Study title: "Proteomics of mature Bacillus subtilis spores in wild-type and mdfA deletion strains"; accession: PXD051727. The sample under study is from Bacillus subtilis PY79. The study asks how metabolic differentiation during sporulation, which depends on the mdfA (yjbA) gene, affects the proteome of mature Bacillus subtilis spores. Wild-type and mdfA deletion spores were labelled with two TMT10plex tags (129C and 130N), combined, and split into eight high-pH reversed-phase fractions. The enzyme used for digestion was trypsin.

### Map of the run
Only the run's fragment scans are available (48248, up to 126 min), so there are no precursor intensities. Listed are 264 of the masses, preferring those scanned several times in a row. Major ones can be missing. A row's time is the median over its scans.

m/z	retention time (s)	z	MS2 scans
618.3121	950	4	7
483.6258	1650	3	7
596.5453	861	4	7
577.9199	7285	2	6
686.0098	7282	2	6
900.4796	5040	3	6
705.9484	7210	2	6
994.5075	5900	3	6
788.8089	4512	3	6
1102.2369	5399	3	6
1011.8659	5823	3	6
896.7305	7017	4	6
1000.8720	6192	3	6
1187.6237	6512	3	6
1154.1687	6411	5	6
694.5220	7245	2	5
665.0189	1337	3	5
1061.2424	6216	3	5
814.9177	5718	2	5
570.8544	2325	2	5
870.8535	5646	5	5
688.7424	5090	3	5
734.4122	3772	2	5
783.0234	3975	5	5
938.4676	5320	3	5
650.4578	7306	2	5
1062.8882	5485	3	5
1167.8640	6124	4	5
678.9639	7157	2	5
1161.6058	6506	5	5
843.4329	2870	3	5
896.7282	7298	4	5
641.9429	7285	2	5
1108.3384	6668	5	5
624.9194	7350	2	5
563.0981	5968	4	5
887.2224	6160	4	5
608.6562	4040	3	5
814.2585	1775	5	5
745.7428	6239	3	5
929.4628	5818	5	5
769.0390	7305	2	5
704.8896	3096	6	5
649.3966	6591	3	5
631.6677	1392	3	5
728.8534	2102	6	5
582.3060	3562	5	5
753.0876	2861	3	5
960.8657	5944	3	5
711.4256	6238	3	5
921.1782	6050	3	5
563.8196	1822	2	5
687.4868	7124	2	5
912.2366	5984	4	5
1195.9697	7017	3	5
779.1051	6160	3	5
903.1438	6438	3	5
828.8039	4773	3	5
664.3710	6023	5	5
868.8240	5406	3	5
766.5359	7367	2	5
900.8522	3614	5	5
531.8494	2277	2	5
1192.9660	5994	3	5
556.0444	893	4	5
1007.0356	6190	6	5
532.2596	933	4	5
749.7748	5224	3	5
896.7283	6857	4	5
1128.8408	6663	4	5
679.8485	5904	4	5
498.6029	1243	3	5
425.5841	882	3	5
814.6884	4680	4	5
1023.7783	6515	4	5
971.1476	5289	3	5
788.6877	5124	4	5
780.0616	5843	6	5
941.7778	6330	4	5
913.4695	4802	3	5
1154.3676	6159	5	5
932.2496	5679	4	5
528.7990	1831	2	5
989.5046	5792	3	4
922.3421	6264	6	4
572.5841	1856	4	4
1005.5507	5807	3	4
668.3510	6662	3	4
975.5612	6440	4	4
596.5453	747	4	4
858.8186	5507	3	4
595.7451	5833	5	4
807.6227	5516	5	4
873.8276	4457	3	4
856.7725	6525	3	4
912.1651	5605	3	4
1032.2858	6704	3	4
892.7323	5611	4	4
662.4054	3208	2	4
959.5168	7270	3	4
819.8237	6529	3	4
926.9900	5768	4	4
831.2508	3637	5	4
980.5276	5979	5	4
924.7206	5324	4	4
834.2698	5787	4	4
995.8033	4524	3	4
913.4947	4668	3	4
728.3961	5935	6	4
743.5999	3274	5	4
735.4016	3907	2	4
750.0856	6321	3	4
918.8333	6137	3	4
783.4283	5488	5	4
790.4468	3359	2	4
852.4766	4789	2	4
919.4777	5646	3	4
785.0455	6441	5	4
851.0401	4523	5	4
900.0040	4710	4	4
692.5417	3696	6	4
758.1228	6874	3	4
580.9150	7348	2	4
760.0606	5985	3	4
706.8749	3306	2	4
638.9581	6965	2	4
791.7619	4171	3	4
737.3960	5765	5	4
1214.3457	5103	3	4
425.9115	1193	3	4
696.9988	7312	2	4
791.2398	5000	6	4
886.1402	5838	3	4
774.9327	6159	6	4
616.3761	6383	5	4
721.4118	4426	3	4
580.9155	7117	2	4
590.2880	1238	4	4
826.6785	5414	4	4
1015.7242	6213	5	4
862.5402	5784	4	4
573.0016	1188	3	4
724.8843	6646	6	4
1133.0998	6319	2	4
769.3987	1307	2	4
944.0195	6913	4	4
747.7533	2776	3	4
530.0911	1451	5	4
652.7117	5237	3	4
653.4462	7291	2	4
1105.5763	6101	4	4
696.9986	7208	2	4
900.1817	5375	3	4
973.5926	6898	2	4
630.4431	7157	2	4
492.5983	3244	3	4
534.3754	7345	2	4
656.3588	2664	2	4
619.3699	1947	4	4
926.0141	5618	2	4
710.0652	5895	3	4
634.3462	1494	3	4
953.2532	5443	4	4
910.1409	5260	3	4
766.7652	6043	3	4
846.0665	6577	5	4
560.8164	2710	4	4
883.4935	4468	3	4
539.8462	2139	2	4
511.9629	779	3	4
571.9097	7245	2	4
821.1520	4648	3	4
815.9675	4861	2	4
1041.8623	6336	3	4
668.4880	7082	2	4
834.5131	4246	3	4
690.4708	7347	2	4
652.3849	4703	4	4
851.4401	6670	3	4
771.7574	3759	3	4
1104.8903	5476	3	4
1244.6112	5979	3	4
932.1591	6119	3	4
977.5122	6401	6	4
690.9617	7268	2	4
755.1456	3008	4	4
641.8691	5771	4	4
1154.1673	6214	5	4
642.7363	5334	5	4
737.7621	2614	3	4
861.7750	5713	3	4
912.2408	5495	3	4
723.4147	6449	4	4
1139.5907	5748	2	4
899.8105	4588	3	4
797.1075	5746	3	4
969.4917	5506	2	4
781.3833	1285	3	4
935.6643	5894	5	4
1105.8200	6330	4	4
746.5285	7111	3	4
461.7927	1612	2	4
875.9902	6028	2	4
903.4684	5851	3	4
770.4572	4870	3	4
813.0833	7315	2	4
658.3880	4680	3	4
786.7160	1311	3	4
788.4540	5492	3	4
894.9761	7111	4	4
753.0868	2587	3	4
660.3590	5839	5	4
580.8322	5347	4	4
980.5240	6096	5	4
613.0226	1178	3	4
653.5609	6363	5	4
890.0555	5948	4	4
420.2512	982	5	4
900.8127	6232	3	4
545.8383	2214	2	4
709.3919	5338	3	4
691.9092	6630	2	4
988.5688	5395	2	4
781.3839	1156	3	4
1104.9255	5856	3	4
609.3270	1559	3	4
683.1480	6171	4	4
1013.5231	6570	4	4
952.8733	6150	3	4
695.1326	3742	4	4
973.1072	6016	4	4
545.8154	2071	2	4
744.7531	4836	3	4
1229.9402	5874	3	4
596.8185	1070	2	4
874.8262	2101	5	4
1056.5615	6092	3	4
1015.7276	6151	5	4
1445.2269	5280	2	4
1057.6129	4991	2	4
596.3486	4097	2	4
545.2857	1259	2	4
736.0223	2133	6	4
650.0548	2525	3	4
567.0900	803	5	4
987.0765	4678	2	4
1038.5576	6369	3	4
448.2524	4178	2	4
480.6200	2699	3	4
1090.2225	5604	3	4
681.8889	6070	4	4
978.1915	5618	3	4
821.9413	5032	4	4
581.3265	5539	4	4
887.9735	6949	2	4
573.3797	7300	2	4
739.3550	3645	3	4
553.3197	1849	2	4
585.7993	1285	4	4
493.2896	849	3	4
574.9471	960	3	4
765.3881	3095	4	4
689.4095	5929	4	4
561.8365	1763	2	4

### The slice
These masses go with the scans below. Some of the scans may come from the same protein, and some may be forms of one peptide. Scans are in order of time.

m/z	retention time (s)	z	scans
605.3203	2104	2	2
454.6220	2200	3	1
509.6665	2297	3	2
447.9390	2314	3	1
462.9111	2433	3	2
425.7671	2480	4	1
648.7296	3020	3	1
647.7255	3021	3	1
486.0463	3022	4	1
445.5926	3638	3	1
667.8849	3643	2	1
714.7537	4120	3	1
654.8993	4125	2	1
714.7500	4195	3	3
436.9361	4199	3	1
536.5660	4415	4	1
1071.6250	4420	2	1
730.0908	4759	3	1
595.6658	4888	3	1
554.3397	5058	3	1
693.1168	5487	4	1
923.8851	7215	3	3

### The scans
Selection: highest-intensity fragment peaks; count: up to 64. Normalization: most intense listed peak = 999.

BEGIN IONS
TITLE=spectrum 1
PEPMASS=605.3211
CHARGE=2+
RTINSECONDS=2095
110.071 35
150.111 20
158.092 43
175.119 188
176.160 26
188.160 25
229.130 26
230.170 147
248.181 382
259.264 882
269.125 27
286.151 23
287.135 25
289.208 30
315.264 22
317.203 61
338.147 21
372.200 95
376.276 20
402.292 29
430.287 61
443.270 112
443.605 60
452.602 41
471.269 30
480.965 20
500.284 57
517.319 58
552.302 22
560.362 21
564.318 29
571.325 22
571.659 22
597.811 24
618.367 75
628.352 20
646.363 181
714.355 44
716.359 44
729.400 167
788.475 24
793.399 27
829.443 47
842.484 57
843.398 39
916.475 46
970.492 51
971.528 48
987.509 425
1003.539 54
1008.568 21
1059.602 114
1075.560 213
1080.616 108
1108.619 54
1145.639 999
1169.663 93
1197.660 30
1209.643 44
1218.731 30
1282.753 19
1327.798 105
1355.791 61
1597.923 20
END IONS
Explained peaks: y1 +R at 175.12, b1 +[TMT6plex]-S at 317.20, b2 +I at 430.29, b3 +S at 517.32, b4 +E at 646.36, b5 +M[Oxidation] at 793.40, y1-NH3 at 158.09, y2-H2O at 286.15, y2-NH3 at 287.14, y4-CH4SO at 500.28, y6-CH4SO at 716.36, y7-CH4SO at 829.44, b4-H2O at 628.35, b5-CH4SO at 729.40, b6-CH4SO at 842.48, b7-CH4SO at 971.53, a1 at 289.21, a2 at 402.29, a4 at 618.37, parent at 1209.64, whole tag at 230.17
Top hit: [TMT6plex]-SISEM[Oxidation]LER, high

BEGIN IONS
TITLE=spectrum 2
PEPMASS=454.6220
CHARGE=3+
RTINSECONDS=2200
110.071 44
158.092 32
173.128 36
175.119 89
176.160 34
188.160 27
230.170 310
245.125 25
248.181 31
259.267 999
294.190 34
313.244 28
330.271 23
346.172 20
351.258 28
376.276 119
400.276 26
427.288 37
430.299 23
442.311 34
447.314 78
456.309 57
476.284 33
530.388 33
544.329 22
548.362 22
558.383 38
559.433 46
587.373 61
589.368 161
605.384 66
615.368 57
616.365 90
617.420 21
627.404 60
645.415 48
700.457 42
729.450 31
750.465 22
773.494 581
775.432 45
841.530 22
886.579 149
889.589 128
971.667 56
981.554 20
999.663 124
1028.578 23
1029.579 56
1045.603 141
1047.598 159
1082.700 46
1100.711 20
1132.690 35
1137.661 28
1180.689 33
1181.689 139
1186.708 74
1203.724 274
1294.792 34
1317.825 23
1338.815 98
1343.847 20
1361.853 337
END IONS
Explained peaks: y1 +R at 175.12, y4 +LTS at 476.28, y5 +I at 589.37, y7 +AD at 775.43, b3 +[TMT6plex]-K[TMT6plex]AD at 773.49, b4 +I at 886.58, b5 +L at 999.66, b6 +T at 1100.71, y1-NH3 at 158.09, y2-NH3 at 245.13, y3-NH3 at 346.17, b6-H2O at 1082.70, a1 at 559.43, a5 at 971.67, parent at 1361.85, whole tag at 230.17
Top hit: [TMT6plex]-K[TMT6plex]ADILTSR, very high

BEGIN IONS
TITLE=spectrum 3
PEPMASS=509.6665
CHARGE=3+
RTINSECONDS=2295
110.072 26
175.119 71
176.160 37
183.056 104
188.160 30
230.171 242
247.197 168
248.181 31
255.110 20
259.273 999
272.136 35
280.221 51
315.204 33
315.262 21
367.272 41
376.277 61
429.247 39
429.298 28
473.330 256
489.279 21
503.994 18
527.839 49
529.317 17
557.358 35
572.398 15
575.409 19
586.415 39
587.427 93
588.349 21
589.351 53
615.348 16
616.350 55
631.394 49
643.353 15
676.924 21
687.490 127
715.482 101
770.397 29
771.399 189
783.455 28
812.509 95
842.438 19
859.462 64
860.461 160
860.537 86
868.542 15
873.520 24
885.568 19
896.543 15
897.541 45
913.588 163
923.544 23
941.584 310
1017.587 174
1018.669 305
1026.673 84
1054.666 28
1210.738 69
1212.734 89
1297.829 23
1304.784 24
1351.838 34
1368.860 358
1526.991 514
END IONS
Explained peaks: y1 +K[TMT6plex] at 376.28, y2 +P at 473.33, y3 +L at 586.42, y5 +PE at 812.51, b1 +[TMT6plex]-K[TMT6plex] at 587.43, b2 +Q at 715.48, b4 +PE at 941.58, b5 +L at 1054.67, b5^2 at 527.84, y6-NH3 at 923.54, a2 at 687.49, a4 at 913.59, a5 at 1026.67, parent-NH3^3 at 503.99, parent at 1526.99, whole tag at 230.17
Top hit: [TMT6plex]-K[TMT6plex]QPELPK[TMT6plex], very high

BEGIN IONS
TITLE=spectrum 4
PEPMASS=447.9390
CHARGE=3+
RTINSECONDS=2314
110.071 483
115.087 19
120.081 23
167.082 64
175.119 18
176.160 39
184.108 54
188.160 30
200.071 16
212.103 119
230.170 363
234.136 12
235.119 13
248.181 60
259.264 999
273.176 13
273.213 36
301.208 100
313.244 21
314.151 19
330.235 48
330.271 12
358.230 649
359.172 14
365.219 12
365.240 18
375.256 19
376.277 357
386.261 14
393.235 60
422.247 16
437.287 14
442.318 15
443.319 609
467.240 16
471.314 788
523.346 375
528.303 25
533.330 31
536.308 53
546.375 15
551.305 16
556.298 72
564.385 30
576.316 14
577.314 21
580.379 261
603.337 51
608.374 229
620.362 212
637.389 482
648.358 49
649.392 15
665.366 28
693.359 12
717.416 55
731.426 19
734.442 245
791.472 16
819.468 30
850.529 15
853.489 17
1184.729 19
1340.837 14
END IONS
Explained peaks: y1 +K[TMT6plex] at 376.28, y2 +F at 523.35, y3 +N at 637.39, y4 +P at 734.44, b1 +[TMT6plex]-A at 301.21, b2 +G at 358.23, b3 +I at 471.31, b4 +H at 608.37, b6 +PN at 819.47, y3-NH3 at 620.36, y4-NH3 at 717.42, a1 at 273.21, a2 at 330.24, a3 at 443.32, a4 at 580.38, a6 at 791.47, internal PN-CO at 184.11, internal PN at 212.10, internal HP at 235.12, internal PNF at 359.17, immonium H at 110.07, immonium F at 120.08, whole tag at 230.17
Top hit: [TMT6plex]-AGIHPNFK[TMT6plex], very high

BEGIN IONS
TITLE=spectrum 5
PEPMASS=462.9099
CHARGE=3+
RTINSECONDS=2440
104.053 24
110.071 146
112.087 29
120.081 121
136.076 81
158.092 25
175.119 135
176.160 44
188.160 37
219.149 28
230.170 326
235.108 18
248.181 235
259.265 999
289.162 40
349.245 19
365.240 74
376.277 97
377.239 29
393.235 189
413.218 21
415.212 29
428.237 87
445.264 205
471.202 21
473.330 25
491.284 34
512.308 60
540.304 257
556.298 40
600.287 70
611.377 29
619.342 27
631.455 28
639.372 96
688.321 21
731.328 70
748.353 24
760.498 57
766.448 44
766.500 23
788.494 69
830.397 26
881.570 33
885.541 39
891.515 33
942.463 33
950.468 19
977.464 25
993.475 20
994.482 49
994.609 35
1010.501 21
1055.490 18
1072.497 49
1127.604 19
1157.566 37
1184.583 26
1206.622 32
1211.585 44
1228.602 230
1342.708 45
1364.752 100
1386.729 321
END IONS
Explained peaks: y1 +R at 175.12, y3 +NR at 445.26, y6 +MGD at 748.35, y8 +FV at 994.48, b1 +[TMT6plex]-Y at 393.24, b2 +F at 540.30, b3 +V at 639.37, b6 +MGD at 942.46, y1-NH3 at 158.09, y3-NH3 at 428.24, y5-NH3 at 600.29, y6-NH3 at 731.33, y7-NH3 at 830.40, y7-H2O^2 at 415.21, y8-NH3 at 977.46, a1 at 365.24, a2 at 512.31, a3 at 611.38, immonium M at 104.05, immonium R-NH3 at 112.09, immonium F at 120.08, immonium Y at 136.08, whole tag at 230.17
Top hit: [TMT6plex]-YFVMGDNRR, very high

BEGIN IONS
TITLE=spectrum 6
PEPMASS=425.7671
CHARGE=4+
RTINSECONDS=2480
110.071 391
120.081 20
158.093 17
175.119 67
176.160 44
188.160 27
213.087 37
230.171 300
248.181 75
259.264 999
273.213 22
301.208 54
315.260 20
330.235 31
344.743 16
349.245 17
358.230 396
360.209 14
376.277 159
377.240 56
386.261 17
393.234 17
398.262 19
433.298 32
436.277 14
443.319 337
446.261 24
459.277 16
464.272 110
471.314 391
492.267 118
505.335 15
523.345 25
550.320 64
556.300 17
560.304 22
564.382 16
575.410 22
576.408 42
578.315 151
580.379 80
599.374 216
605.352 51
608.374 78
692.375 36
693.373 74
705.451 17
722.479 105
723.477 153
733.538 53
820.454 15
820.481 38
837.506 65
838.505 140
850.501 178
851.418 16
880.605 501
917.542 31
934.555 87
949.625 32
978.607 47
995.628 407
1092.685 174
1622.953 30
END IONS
Relative to scan 4, the neutral mass is about 358.24 Da heavier. Shared peaks include scan 4's b1, b2, b3, b4 and y1. Shifted by that mass: that scan's y3 to 995.63 (y4 here), y4 to 1092.69 (y5 here).
Explained peaks: y1 +K[TMT6plex] at 376.28, y2 +K[TMT6plex] at 733.54, y3 +F at 880.61, y4 +N[Deamidated] at 995.63, y5 +P at 1092.69, b1 +[TMT6plex]-A at 301.21, b2 +G at 358.23, b3 +I at 471.31, b4 +H at 608.37, b6 +PN[Deamidated] at 820.45, y4-NH3 at 978.61, a1 at 273.21, a2 at 330.24, a3 at 443.32, a4 at 580.38, internal PN[Deamidated] at 213.09, internal FK[TMT6plex] at 505.34, immonium H at 110.07, immonium F at 120.08, whole tag at 230.17
Top hit: [TMT6plex]-AGIHPN[Deamidated]FK[TMT6plex]K[TMT6plex], very high

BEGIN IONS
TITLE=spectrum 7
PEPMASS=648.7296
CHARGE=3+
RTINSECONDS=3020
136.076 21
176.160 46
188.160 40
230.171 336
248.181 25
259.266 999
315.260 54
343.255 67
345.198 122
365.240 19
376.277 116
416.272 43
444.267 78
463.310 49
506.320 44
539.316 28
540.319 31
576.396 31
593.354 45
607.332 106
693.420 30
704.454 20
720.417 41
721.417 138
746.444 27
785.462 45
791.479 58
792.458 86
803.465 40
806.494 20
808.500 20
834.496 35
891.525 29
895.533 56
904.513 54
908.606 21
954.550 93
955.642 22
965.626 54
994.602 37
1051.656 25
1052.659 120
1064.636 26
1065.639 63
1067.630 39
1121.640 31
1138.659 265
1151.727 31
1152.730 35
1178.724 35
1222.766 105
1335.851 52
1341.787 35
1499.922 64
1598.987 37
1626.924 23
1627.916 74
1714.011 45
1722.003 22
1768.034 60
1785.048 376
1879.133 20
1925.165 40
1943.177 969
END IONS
Explained peaks: y1 +K[TMT6plex] at 376.28, y6 at 1051.66, b1 +[TMT6plex]-D at 345.20, b2 +V at 444.27, b3 +Y at 607.33, b4 +I at 720.42, a2 at 416.27, immonium Y at 136.08, whole tag at 230.17, b4+i at 721.42, y6+i at 1052.66
Top hit: [TMT6plex]-DVYIAVSGSSK[TMT6plex]K[TMT6plex] as its M+3 isotope, moderate

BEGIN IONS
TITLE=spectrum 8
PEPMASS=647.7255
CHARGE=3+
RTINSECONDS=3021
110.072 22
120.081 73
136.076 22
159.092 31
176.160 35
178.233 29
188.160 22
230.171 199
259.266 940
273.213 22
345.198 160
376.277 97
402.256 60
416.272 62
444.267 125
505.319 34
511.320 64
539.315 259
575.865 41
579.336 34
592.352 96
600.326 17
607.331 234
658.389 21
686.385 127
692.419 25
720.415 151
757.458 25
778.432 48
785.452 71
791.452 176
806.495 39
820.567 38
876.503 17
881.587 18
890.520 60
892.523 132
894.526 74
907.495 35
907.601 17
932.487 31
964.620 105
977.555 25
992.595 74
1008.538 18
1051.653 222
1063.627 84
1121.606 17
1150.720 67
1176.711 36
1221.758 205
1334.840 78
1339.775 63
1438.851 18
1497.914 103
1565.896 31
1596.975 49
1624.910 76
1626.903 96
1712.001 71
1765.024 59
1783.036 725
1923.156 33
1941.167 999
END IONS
Explained peaks: y1 +K[TMT6plex] at 376.28, y3 +SK[TMT6plex] at 820.57, y4 +S at 907.60, y5 +G at 964.62, y6 +S at 1051.65, y7 +V at 1150.72, y7^2 at 575.87, y8 +A at 1221.76, y9 +I at 1334.84, y10 +Y at 1497.91, y11 +V at 1596.98, b1 +[TMT6plex]-D at 345.20, b2 +V at 444.27, b3 +Y at 607.33, b4 +I at 720.42, b5 +A at 791.45, b6 +V at 890.52, b7 +S at 977.56, b9 +GS at 1121.61, b11 +SK[TMT6plex] at 1565.90, a2 at 416.27, a3 at 579.34, a4 at 692.42, parent at 1941.17, immonium Y at 136.08, whole tag at 230.17
Top hit: [TMT6plex]-DVYIAVSGSSK[TMT6plex]K[TMT6plex], very high
Likely also present: [TMT6plex]-TAHFVM[Oxidation]TGAWSEK[TMT6plex] (3+, m/z 647.01): b2 at 402.26, y2 at 505.32, b3 at 539.32, y3 at 592.35, b4 at 686.39, y4 at 778.43, b5 at 785.45, b6 at 932.49

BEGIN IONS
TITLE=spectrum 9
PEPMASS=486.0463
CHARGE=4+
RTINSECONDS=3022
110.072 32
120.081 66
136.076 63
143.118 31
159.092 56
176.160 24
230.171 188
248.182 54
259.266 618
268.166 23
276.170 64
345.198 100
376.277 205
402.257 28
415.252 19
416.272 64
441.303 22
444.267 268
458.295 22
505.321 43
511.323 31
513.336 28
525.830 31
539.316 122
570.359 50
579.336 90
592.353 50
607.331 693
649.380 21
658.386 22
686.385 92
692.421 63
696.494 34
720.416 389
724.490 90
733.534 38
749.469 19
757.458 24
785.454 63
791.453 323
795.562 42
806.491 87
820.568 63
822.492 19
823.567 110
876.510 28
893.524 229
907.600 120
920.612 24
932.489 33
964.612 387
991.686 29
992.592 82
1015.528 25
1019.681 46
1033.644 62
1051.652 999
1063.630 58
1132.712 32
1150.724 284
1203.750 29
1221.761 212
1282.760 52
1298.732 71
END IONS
The same neutral mass as scan 8, at another charge and at about the same time. The peaks in common include that scan's b4, b5, y1, y3, y4, y6, y7 and y8.
Explained peaks: y1 +K[TMT6plex] at 376.28, y2 +K[TMT6plex] at 733.53, y3 +S at 820.57, y4 +S at 907.60, y6 +SG at 1051.65, y7 +V at 1150.72, y8 +A at 1221.76, b1 +[TMT6plex]-D at 345.20, b2 +V at 444.27, b3 +Y at 607.33, b4 +I at 720.42, b5 +A at 791.45, y6-H2O at 1033.64, y7-H2O at 1132.71, y8-H2O at 1203.75, a2 at 416.27, a3 at 579.34, a4 at 692.42, immonium Y at 136.08, whole tag at 230.17
Top hit: [TMT6plex]-DVYIAVSGSSK[TMT6plex]K[TMT6plex], very high
Likely also present: [TMT6plex]-TAHFVM[Oxidation]TGAWSEK[TMT6plex] (4+, m/z 485.51): b2 at 402.26, y2 at 505.32, b3 at 539.32, y3 at 592.35, b4 at 686.39, b5 at 785.45, b6 at 932.49

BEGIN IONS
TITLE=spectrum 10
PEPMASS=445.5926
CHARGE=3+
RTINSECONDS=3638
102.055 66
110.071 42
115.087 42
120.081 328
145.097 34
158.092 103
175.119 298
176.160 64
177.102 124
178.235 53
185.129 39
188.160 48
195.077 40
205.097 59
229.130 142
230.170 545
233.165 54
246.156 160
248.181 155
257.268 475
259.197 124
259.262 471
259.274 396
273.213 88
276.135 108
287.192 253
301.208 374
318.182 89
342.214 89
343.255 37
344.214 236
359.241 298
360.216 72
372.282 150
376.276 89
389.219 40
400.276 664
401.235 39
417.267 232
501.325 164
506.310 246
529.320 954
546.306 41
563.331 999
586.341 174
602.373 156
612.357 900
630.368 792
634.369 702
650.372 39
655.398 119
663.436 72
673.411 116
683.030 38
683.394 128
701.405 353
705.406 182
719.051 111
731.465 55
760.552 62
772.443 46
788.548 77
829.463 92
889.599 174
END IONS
Explained peaks: y1 +R at 175.12, y2 +A at 246.16, y3 +L at 359.24, y4 +F at 506.31, y5 +G at 563.33, y6 +A at 634.37, y7 +A at 705.41, b1 +[TMT6plex]-A at 301.21, b2 +V at 400.28, b3 +E at 529.32, b4 +T at 630.37, b5 +A at 701.41, b6 +A at 772.44, b7 +G at 829.46, y1-NH3 at 158.09, y2-NH3 at 229.13, y3-NH3 at 342.21, y5-NH3 at 546.31, b4-H2O at 612.36, b5-H2O at 683.39, a1 at 273.21, a2 at 372.28, a3 at 501.33, a4 at 602.37, a5 at 673.41, internal GF-CO at 177.10, internal LA at 185.13, internal GF at 205.10, internal AGF at 276.14, internal GFL at 318.18, internal AGFL at 389.22, immonium E at 102.06, immonium F at 120.08, whole tag at 230.17
Top hit: [TMT6plex]-AVETAAGFLAR, very high

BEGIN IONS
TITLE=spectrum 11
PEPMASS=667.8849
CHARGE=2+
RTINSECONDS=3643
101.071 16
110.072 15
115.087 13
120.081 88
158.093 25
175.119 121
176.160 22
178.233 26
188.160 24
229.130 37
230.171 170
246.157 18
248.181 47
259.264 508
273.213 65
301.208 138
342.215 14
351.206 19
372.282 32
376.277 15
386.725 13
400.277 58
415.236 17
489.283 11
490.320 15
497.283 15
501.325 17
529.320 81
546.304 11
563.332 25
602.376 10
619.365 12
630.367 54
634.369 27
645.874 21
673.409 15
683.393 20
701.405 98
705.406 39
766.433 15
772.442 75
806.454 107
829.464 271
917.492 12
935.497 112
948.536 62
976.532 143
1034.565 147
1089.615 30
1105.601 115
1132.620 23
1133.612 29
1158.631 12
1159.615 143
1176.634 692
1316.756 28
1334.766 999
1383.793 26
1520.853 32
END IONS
The same neutral mass as scan 10, in a different charge state and at about the same time. Recurring here: scan 10's b5, b6, b7, y1, y2, y5, y6 and y7.
Explained peaks: y1 +R at 175.12, y2 +A at 246.16, y5 +GFL at 563.33, y6 +A at 634.37, y7 +A at 705.41, y8 +T at 806.45, y9 +E at 935.50, y10 +V at 1034.57, b1 +[TMT6plex]-A at 301.21, b2 +V at 400.28, b3 +E at 529.32, b4 +T at 630.37, b5 +A at 701.41, b6 +A at 772.44, b7 +G at 829.46, b8 +F at 976.53, b9 +L at 1089.62, y1-NH3 at 158.09, y2-NH3 at 229.13, y3-NH3 at 342.22, y4-NH3 at 489.28, y5-NH3 at 546.30, y9-H2O at 917.49, b5-H2O at 683.39, a1 at 273.21, a2 at 372.28, a3 at 501.33, a4 at 602.38, a5 at 673.41, a8 at 948.54, parent at 1334.77, immonium F at 120.08, whole tag at 230.17
Top hit: [TMT6plex]-AVETAAGFLAR, very high

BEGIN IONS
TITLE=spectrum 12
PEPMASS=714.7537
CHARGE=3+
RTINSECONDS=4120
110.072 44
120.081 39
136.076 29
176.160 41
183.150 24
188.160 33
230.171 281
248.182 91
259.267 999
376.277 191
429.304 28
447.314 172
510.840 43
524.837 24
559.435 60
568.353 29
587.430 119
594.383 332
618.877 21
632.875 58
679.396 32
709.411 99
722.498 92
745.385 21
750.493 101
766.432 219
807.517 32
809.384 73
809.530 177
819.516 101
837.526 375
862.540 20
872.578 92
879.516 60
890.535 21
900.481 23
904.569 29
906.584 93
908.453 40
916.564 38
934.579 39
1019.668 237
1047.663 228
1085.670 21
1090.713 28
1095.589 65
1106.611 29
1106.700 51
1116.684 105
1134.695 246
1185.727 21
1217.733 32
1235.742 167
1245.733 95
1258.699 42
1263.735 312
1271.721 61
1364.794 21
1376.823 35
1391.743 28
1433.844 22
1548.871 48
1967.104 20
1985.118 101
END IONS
Explained peaks: y1 +K[TMT6plex] at 376.28, y2 +A at 447.31, y3 +F at 594.38, y4 +D at 709.41, y5 +G at 766.43, y6 +L at 879.52, y8 +SE at 1095.59, b1 +[TMT6plex]-K[TMT6plex] at 587.43, b2 +Y at 750.49, b3 +S at 837.53, b4 +P at 934.58, b5 +I at 1047.66, b6 +S at 1134.70, b7 +E at 1263.74, b8 +L at 1376.82, b9 +G at 1433.84, b10 +D at 1548.87, y2-H2O at 429.30, b3-H2O at 819.52, b4-H2O at 916.56, b6-H2O at 1116.68, b7-H2O at 1245.73, a1 at 559.44, a2 at 722.50, a3 at 809.53, a4 at 906.58, a5 at 1019.67, a6 at 1106.70, a7 at 1235.74, immonium F at 120.08, immonium Y at 136.08, whole tag at 230.17
Top hit: [TMT6plex]-K[TMT6plex]YSPISELGDFAK[TMT6plex], very high

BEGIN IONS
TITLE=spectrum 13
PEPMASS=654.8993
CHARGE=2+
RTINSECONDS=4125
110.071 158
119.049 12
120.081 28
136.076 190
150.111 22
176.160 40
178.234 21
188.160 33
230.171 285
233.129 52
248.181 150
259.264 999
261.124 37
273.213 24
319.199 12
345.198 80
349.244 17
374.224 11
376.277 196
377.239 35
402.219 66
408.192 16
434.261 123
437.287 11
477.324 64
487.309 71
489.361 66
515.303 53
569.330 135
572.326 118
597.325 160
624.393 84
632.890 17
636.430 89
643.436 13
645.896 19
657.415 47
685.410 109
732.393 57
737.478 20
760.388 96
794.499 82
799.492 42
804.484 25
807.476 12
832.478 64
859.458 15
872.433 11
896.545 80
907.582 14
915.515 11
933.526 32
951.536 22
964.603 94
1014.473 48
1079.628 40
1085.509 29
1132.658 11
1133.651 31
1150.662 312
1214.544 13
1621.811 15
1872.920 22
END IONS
Explained peaks: y1 +K[TMT6plex] at 376.28, y2 +T at 477.32, y3 +F at 624.39, y4 +L at 737.48, y5 +G at 794.50, y6 +L at 907.58, y7 +G at 964.60, b1 +[TMT6plex]-N[Deamidated] at 345.20, b2 +G at 402.22, b3 +L at 515.30, b4 +G at 572.33, b5 +L at 685.41, b6 +F at 832.48, b7 +T at 933.53, b7-H2O at 915.52, a2 at 374.22, a3 at 487.31, a5 at 657.42, a6 at 804.48, parent-H2O^2 at 645.90, immonium F at 120.08, whole tag at 230.17
Top hit: [TMT6plex]-N[Deamidated]GLGLFTK[TMT6plex], very high

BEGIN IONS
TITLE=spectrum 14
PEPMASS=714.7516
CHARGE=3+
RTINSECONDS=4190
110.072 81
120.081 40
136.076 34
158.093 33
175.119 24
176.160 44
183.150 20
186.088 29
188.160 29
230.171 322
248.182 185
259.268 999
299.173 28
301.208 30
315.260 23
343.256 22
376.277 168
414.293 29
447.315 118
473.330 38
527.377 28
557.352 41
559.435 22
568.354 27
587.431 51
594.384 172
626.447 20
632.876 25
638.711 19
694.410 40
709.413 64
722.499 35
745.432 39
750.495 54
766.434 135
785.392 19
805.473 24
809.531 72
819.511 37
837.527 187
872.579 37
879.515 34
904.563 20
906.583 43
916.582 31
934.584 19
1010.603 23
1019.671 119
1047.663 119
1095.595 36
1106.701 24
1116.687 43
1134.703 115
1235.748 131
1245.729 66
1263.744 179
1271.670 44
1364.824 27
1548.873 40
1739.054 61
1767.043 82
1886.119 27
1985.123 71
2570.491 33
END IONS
The same precursor as scan 12. Shared peaks include scan 12's b10, y1, y2, y3, y4, y5, y6 and y8.
Explained peaks: y1 +K[TMT6plex] at 376.28, y2 +A at 447.32, y3 +F at 594.38, y4 +D at 709.41, y5 +G at 766.43, y6 +L at 879.52, y8 +SE at 1095.60, b1 +[TMT6plex]-K[TMT6plex] at 587.43, b2 +Y at 750.50, b3 +S at 837.53, b4 +P at 934.58, b5 +I at 1047.66, b6 +S at 1134.70, b7 +E at 1263.74, b10 +LGD at 1548.87, b3-H2O at 819.51, b6-H2O at 1116.69, b7-H2O at 1245.73, a1 at 559.44, a2 at 722.50, a3 at 809.53, a4 at 906.58, a5 at 1019.67, a6 at 1106.70, a7 at 1235.75, immonium F at 120.08, immonium Y at 136.08, whole tag at 230.17
Top hit: [TMT6plex]-K[TMT6plex]YSPISELGDFAK[TMT6plex], very high

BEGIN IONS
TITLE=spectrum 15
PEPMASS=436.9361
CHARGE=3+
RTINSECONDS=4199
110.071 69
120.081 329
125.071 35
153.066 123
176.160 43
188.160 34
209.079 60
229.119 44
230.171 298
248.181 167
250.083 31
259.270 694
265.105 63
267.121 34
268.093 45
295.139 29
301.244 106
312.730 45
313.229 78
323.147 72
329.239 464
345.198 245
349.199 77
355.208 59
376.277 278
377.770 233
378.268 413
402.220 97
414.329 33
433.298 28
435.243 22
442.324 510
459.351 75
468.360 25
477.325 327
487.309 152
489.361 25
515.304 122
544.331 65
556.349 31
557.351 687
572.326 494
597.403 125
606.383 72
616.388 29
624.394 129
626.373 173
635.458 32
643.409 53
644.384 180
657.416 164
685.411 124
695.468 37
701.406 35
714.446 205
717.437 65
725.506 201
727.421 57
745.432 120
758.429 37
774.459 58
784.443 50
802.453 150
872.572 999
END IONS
The same neutral mass as scan 13, at another charge. Shared peaks include that scan's b1, b2, b3, b4, b5, y1, y2 and y3.
Explained peaks: y1 +K[TMT6plex] at 376.28, y2 +T at 477.33, y3 +F at 624.39, b1 +[TMT6plex]-N[Deamidated] at 345.20, b2 +G at 402.22, b3 +L at 515.30, b4 +G at 572.33, b5 +L at 685.41, y3-H2O at 606.38, a3 at 487.31, a4 at 544.33, a5 at 657.42, immonium F at 120.08, whole tag at 230.17
Top hit: [TMT6plex]-N[Deamidated]GLGLFTK[TMT6plex], very high

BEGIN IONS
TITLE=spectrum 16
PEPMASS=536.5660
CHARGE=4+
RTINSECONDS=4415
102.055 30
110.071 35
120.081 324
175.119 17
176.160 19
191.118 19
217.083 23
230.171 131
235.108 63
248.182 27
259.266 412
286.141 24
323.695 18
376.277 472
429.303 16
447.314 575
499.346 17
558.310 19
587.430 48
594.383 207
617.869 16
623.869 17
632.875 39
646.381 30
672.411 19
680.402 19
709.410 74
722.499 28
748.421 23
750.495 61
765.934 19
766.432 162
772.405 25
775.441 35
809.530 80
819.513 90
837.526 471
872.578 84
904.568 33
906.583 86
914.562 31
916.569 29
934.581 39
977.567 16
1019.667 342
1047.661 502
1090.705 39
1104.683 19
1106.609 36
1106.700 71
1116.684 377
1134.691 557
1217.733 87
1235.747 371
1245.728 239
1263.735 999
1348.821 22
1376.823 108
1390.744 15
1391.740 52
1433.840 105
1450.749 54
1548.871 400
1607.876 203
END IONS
Explained peaks: y1 +K[TMT6plex] at 376.28, y2 +A at 447.31, y3 +F at 594.38, y4 +D at 709.41, y5 +G at 766.43, b1 +[TMT6plex]-K[TMT6plex] at 587.43, b2 +Y at 750.50, b3 +S at 837.53, b4 +P at 934.58, b5 +I at 1047.66, b6 +S at 1134.69, b7 +E at 1263.74, b8 +L at 1376.82, b9 +G at 1433.84, b10 +D at 1548.87, y2-H2O at 429.30, y5-H2O at 748.42, b3-H2O at 819.51, b4-H2O at 916.57, b6-H2O at 1116.68, b7-H2O at 1245.73, b8-NH3^2 at 680.40, b10-H2O^2 at 765.93, a2 at 722.50, a3 at 809.53, a4 at 906.58, a5 at 1019.67, a6 at 1106.70, a7 at 1235.75, a8 at 1348.82, internal SE at 217.08, internal LGD at 286.14, immonium E at 102.06, immonium F at 120.08, whole tag at 230.17
Top hit: [TMT6plex]-K[TMT6plex]YSPISELGDFAK[TMT6plex] as its M+1 isotope, very high

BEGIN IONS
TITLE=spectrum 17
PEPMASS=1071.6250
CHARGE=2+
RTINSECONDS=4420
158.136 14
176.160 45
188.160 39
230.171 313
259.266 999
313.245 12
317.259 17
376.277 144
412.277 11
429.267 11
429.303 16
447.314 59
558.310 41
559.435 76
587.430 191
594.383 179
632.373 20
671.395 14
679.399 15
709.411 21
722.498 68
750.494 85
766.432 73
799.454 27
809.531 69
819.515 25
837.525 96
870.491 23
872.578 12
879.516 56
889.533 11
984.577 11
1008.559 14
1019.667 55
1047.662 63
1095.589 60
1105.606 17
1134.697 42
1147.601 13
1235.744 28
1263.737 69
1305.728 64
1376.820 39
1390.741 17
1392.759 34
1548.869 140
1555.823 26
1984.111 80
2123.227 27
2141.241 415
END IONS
The same neutral mass as scan 14, in a different charge state, but 4 min later. The peaks in common include that scan's b10, y1, y2, y3, y4, y5, y6 and y8.
Explained peaks: y1 +K[TMT6plex] at 376.28, y2 +A at 447.31, y3 +F at 594.38, y4 +D at 709.41, y5 +G at 766.43, y6 +L at 879.52, y7 +E at 1008.56, y8 +S at 1095.59, y10 +PI at 1305.73, y11 +S at 1392.76, y12 +Y at 1555.82, b1 +[TMT6plex]-K[TMT6plex] at 587.43, b2 +Y at 750.49, b3 +S at 837.53, b5 +PI at 1047.66, b6 +S at 1134.70, b7 +E at 1263.74, b7^2 at 632.37, b8 +L at 1376.82, b10 +GD at 1548.87, y2-H2O at 429.30, b3-H2O at 819.52, a1 at 559.44, a2 at 722.50, a3 at 809.53, a5 at 1019.67, a7 at 1235.74, whole tag at 230.17
Top hit: [TMT6plex]-K[TMT6plex]YSPISELGDFAK[TMT6plex], very high

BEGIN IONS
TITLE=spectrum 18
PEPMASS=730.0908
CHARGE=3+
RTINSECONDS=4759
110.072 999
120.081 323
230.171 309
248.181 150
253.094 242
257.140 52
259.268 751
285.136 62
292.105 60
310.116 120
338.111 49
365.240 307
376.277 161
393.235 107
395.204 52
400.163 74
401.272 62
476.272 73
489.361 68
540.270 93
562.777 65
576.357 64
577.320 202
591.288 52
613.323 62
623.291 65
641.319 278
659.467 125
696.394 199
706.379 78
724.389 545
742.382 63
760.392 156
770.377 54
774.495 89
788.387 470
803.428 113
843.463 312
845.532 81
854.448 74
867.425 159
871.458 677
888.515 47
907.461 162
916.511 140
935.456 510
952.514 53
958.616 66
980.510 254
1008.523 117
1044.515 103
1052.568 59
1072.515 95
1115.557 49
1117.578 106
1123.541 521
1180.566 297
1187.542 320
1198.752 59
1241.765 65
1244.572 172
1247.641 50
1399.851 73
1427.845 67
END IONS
Explained peaks: y1 +K[TMT6plex] at 376.28, y2 +L at 489.36, y4 +AV at 659.47, y5 +N[Deamidated] at 774.50, y6 +A at 845.53, y7 +L at 958.62, b6 at 867.43, b7 +I at 980.51, b8 +H at 1117.58, b6-CH4SO at 803.43, b7-CH4SO at 916.51, a7 at 952.51, immonium H at 110.07, immonium F at 120.08, whole tag at 230.17
Top hit: [TMT6plex]-NAM[Oxidation]FTGIHILAN[Deamidated]AVLK[TMT6plex], high

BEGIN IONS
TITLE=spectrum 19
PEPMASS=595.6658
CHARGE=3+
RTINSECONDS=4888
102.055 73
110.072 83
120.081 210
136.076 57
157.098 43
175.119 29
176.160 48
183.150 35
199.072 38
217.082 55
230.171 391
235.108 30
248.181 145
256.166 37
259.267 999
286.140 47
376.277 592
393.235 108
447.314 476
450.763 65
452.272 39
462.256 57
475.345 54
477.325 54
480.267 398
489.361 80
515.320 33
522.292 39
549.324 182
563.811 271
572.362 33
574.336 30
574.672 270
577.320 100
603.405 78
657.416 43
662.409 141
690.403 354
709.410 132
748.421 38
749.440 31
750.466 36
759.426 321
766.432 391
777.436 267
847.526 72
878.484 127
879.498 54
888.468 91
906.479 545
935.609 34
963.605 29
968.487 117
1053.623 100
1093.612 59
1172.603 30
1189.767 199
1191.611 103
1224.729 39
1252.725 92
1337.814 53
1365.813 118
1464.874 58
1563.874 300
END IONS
Against scan 14, the neutral mass is about 357.26 Da lighter. Recurring here: that scan's y1, y2, y4 and y5. Moved by the same mass: scan 14's b2 to 393.24 (b1 here), b3 to 480.27 (b2 here), b4 to 577.32 (b3 here), b5 to 690.40 (b4 here), b6 to 777.44 (b5 here).
Explained peaks: y1 +K[TMT6plex] at 376.28, y2 +A at 447.31, y4 +DF at 709.41, y5 +G at 766.43, b1 +[TMT6plex]-Y at 393.24, b2 +S at 480.27, b3 +P at 577.32, b4 +I at 690.40, b5 +S at 777.44, b6 +E at 906.48, b9 +LGD at 1191.61, y5-H2O at 748.42, b2-H2O at 462.26, b5-H2O at 759.43, b6-H2O at 888.47, a2 at 452.27, a3 at 549.32, a4 at 662.41, a5 at 749.44, a6 at 878.48, internal SE-H2O at 199.07, internal SE at 217.08, internal LGD at 286.14, immonium E at 102.06, immonium F at 120.08, immonium Y at 136.08, whole tag at 230.17
Top hit: [TMT6plex]-YSPISELGDFAK[TMT6plex], very high

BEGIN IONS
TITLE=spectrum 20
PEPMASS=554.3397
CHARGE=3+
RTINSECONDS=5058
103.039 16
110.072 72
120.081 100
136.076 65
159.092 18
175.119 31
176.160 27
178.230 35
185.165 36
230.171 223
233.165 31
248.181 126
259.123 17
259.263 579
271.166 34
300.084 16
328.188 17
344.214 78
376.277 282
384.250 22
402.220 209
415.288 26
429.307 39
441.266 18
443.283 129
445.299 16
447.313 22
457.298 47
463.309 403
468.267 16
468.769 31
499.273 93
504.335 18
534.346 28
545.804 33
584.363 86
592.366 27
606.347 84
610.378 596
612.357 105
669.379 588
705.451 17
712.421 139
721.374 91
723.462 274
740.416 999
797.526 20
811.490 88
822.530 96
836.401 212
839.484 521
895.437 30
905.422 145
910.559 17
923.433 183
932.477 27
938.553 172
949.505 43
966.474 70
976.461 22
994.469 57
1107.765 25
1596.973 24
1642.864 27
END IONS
Explained peaks: y1 +K[TMT6plex] at 376.28, y2 +S at 463.31, y3 +F at 610.38, y4 +I at 723.46, y5 +V at 822.53, b2 +[TMT6plex]-GD at 402.22, b3 +P at 499.27, b4 +I at 612.36, b5 +G at 669.38, b6 +A at 740.42, b7 +V at 839.48, b8 +V at 938.55, y2-H2O at 445.30, y3-H2O at 592.37, y4-H2O at 705.45, a4 at 584.36, a6 at 712.42, a7 at 811.49, a8 at 910.56, immonium F at 120.08, whole tag at 230.17
Top hit: [TMT6plex]-GDPIGAVVIFSK[TMT6plex], very high

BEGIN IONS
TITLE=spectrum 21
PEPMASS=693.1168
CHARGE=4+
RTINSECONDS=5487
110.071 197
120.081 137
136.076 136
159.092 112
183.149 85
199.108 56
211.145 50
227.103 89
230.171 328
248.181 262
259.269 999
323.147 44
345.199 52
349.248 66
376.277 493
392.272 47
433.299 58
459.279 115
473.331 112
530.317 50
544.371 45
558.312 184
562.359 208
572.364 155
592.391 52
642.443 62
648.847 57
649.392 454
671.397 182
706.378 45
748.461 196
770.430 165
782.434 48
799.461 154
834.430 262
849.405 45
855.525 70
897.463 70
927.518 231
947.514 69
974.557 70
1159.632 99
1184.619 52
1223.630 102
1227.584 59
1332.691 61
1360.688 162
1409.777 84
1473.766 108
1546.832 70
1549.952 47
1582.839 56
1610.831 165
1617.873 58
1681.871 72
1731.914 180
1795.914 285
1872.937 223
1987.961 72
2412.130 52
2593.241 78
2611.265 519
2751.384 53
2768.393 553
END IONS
Explained peaks: y1 +K[TMT6plex] at 376.28, y2 +W at 562.36, y3 +S at 649.39, y4 +V at 748.46, y6 +PE at 974.56, y8 +AN at 1159.63, y9^2 +H at 648.85, y10 +L at 1409.78, y11 +H at 1546.83, b2 +[TMT6plex]-QT at 459.28, b3 +I at 572.36, b5 +M[Oxidation]D at 834.43, b6 +I at 947.51, b8 +FE at 1223.63, b9 +H at 1360.69, b10 +L at 1473.77, b11 +H at 1610.83, b12 +A at 1681.87, b13 +N at 1795.91, b5-CH4SO at 770.43, b12-CH4SO at 1617.87, b13-CH4SO at 1731.91, a3 at 544.37, a9 at 1332.69, a11 at 1582.84, internal HAN at 323.15, immonium H at 110.07, immonium F at 120.08, immonium W at 159.09, whole tag at 230.17
Top hit: [TMT6plex]-QTIM[Oxidation]DIFEHLHANPEVSWK[TMT6plex], very high

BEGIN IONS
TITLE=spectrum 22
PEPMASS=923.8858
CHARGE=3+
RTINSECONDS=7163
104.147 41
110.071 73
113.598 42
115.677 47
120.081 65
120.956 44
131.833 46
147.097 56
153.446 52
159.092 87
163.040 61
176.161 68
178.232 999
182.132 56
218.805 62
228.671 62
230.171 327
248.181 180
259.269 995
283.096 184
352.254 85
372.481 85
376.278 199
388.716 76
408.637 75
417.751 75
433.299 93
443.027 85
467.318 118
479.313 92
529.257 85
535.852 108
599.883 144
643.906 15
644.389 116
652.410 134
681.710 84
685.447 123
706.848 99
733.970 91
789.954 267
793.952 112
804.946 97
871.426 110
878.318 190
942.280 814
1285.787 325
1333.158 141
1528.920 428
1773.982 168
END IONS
Explained peaks: none
Top hit: unknown

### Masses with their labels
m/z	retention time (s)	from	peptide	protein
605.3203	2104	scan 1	[TMT6plex]-SISEM[Oxidation]LER	spoVT
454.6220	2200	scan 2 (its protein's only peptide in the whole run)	[TMT6plex]-K[TMT6plex]ADILTSR	ywnA (rests on one peptide)
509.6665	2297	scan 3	[TMT6plex]-K[TMT6plex]QPELPK[TMT6plex]	amhX
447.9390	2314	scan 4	[TMT6plex]-AGIHPNFK[TMT6plex]	rpmE
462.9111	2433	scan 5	[TMT6plex]-YFVMGDNRR	sipS
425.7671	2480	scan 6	[TMT6plex]-AGIHPN[Deamidated]FK[TMT6plex]K[TMT6plex]	rpmE
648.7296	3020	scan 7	[TMT6plex]-DVYIAVSGSSK[TMT6plex]K[TMT6plex] as its M+3 isotope (uncertain)	spoVT, if the peptide is right
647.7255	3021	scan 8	[TMT6plex]-DVYIAVSGSSK[TMT6plex]K[TMT6plex]	spoVT
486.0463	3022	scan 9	[TMT6plex]-DVYIAVSGSSK[TMT6plex]K[TMT6plex]	spoVT
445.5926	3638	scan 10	[TMT6plex]-AVETAAGFLAR	spoVT
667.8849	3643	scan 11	[TMT6plex]-AVETAAGFLAR	spoVT
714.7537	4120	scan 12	[TMT6plex]-K[TMT6plex]YSPISELGDFAK[TMT6plex]	spoVT
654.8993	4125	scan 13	[TMT6plex]-N[Deamidated]GLGLFTK[TMT6plex]	sipS
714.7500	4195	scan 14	[TMT6plex]-K[TMT6plex]YSPISELGDFAK[TMT6plex]	spoVT
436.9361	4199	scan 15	[TMT6plex]-N[Deamidated]GLGLFTK[TMT6plex]	sipS
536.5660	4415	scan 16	[TMT6plex]-K[TMT6plex]YSPISELGDFAK[TMT6plex] as its M+1 isotope	spoVT
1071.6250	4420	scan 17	[TMT6plex]-K[TMT6plex]YSPISELGDFAK[TMT6plex]	spoVT
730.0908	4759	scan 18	[TMT6plex]-NAM[Oxidation]FTGIHILAN[Deamidated]AVLK[TMT6plex]	amhX
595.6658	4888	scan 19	[TMT6plex]-YSPISELGDFAK[TMT6plex]	spoVT
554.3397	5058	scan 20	[TMT6plex]-GDPIGAVVIFSK[TMT6plex]	spoVT
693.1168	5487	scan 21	[TMT6plex]-QTIM[Oxidation]DIFEHLHANPEVSWK[TMT6plex]	amhX
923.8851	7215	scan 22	no label	-

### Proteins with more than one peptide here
- Scans 1, 8, 9, 10, 11, 12, 14, 16, 17, 19 and 20: 6 peptides of Stage V sporulation protein T (spoVT, P37554). These scans cover residues 48-60, 80-91, 97-104, 142-153 and 164-174 of its 178 residues. Scan 7 may belong here too.
- Scans 3, 18 and 21: 3 peptides of Amidohydrolase AmhX (amhX, P54983). These scans cover residues 10-28, 108-114 and 354-369 of its 383 residues.
- Scans 4 and 6: 2 peptides of Large ribosomal subunit protein bL31 (rpmE, Q03223). These scans cover residues 3-11 of its 66 residues.
- Scans 5, 13 and 15: 2 peptides of Signal peptidase I S (sipS, P28628). These scans cover residues 141-149 and 156-163 of its 184 residues.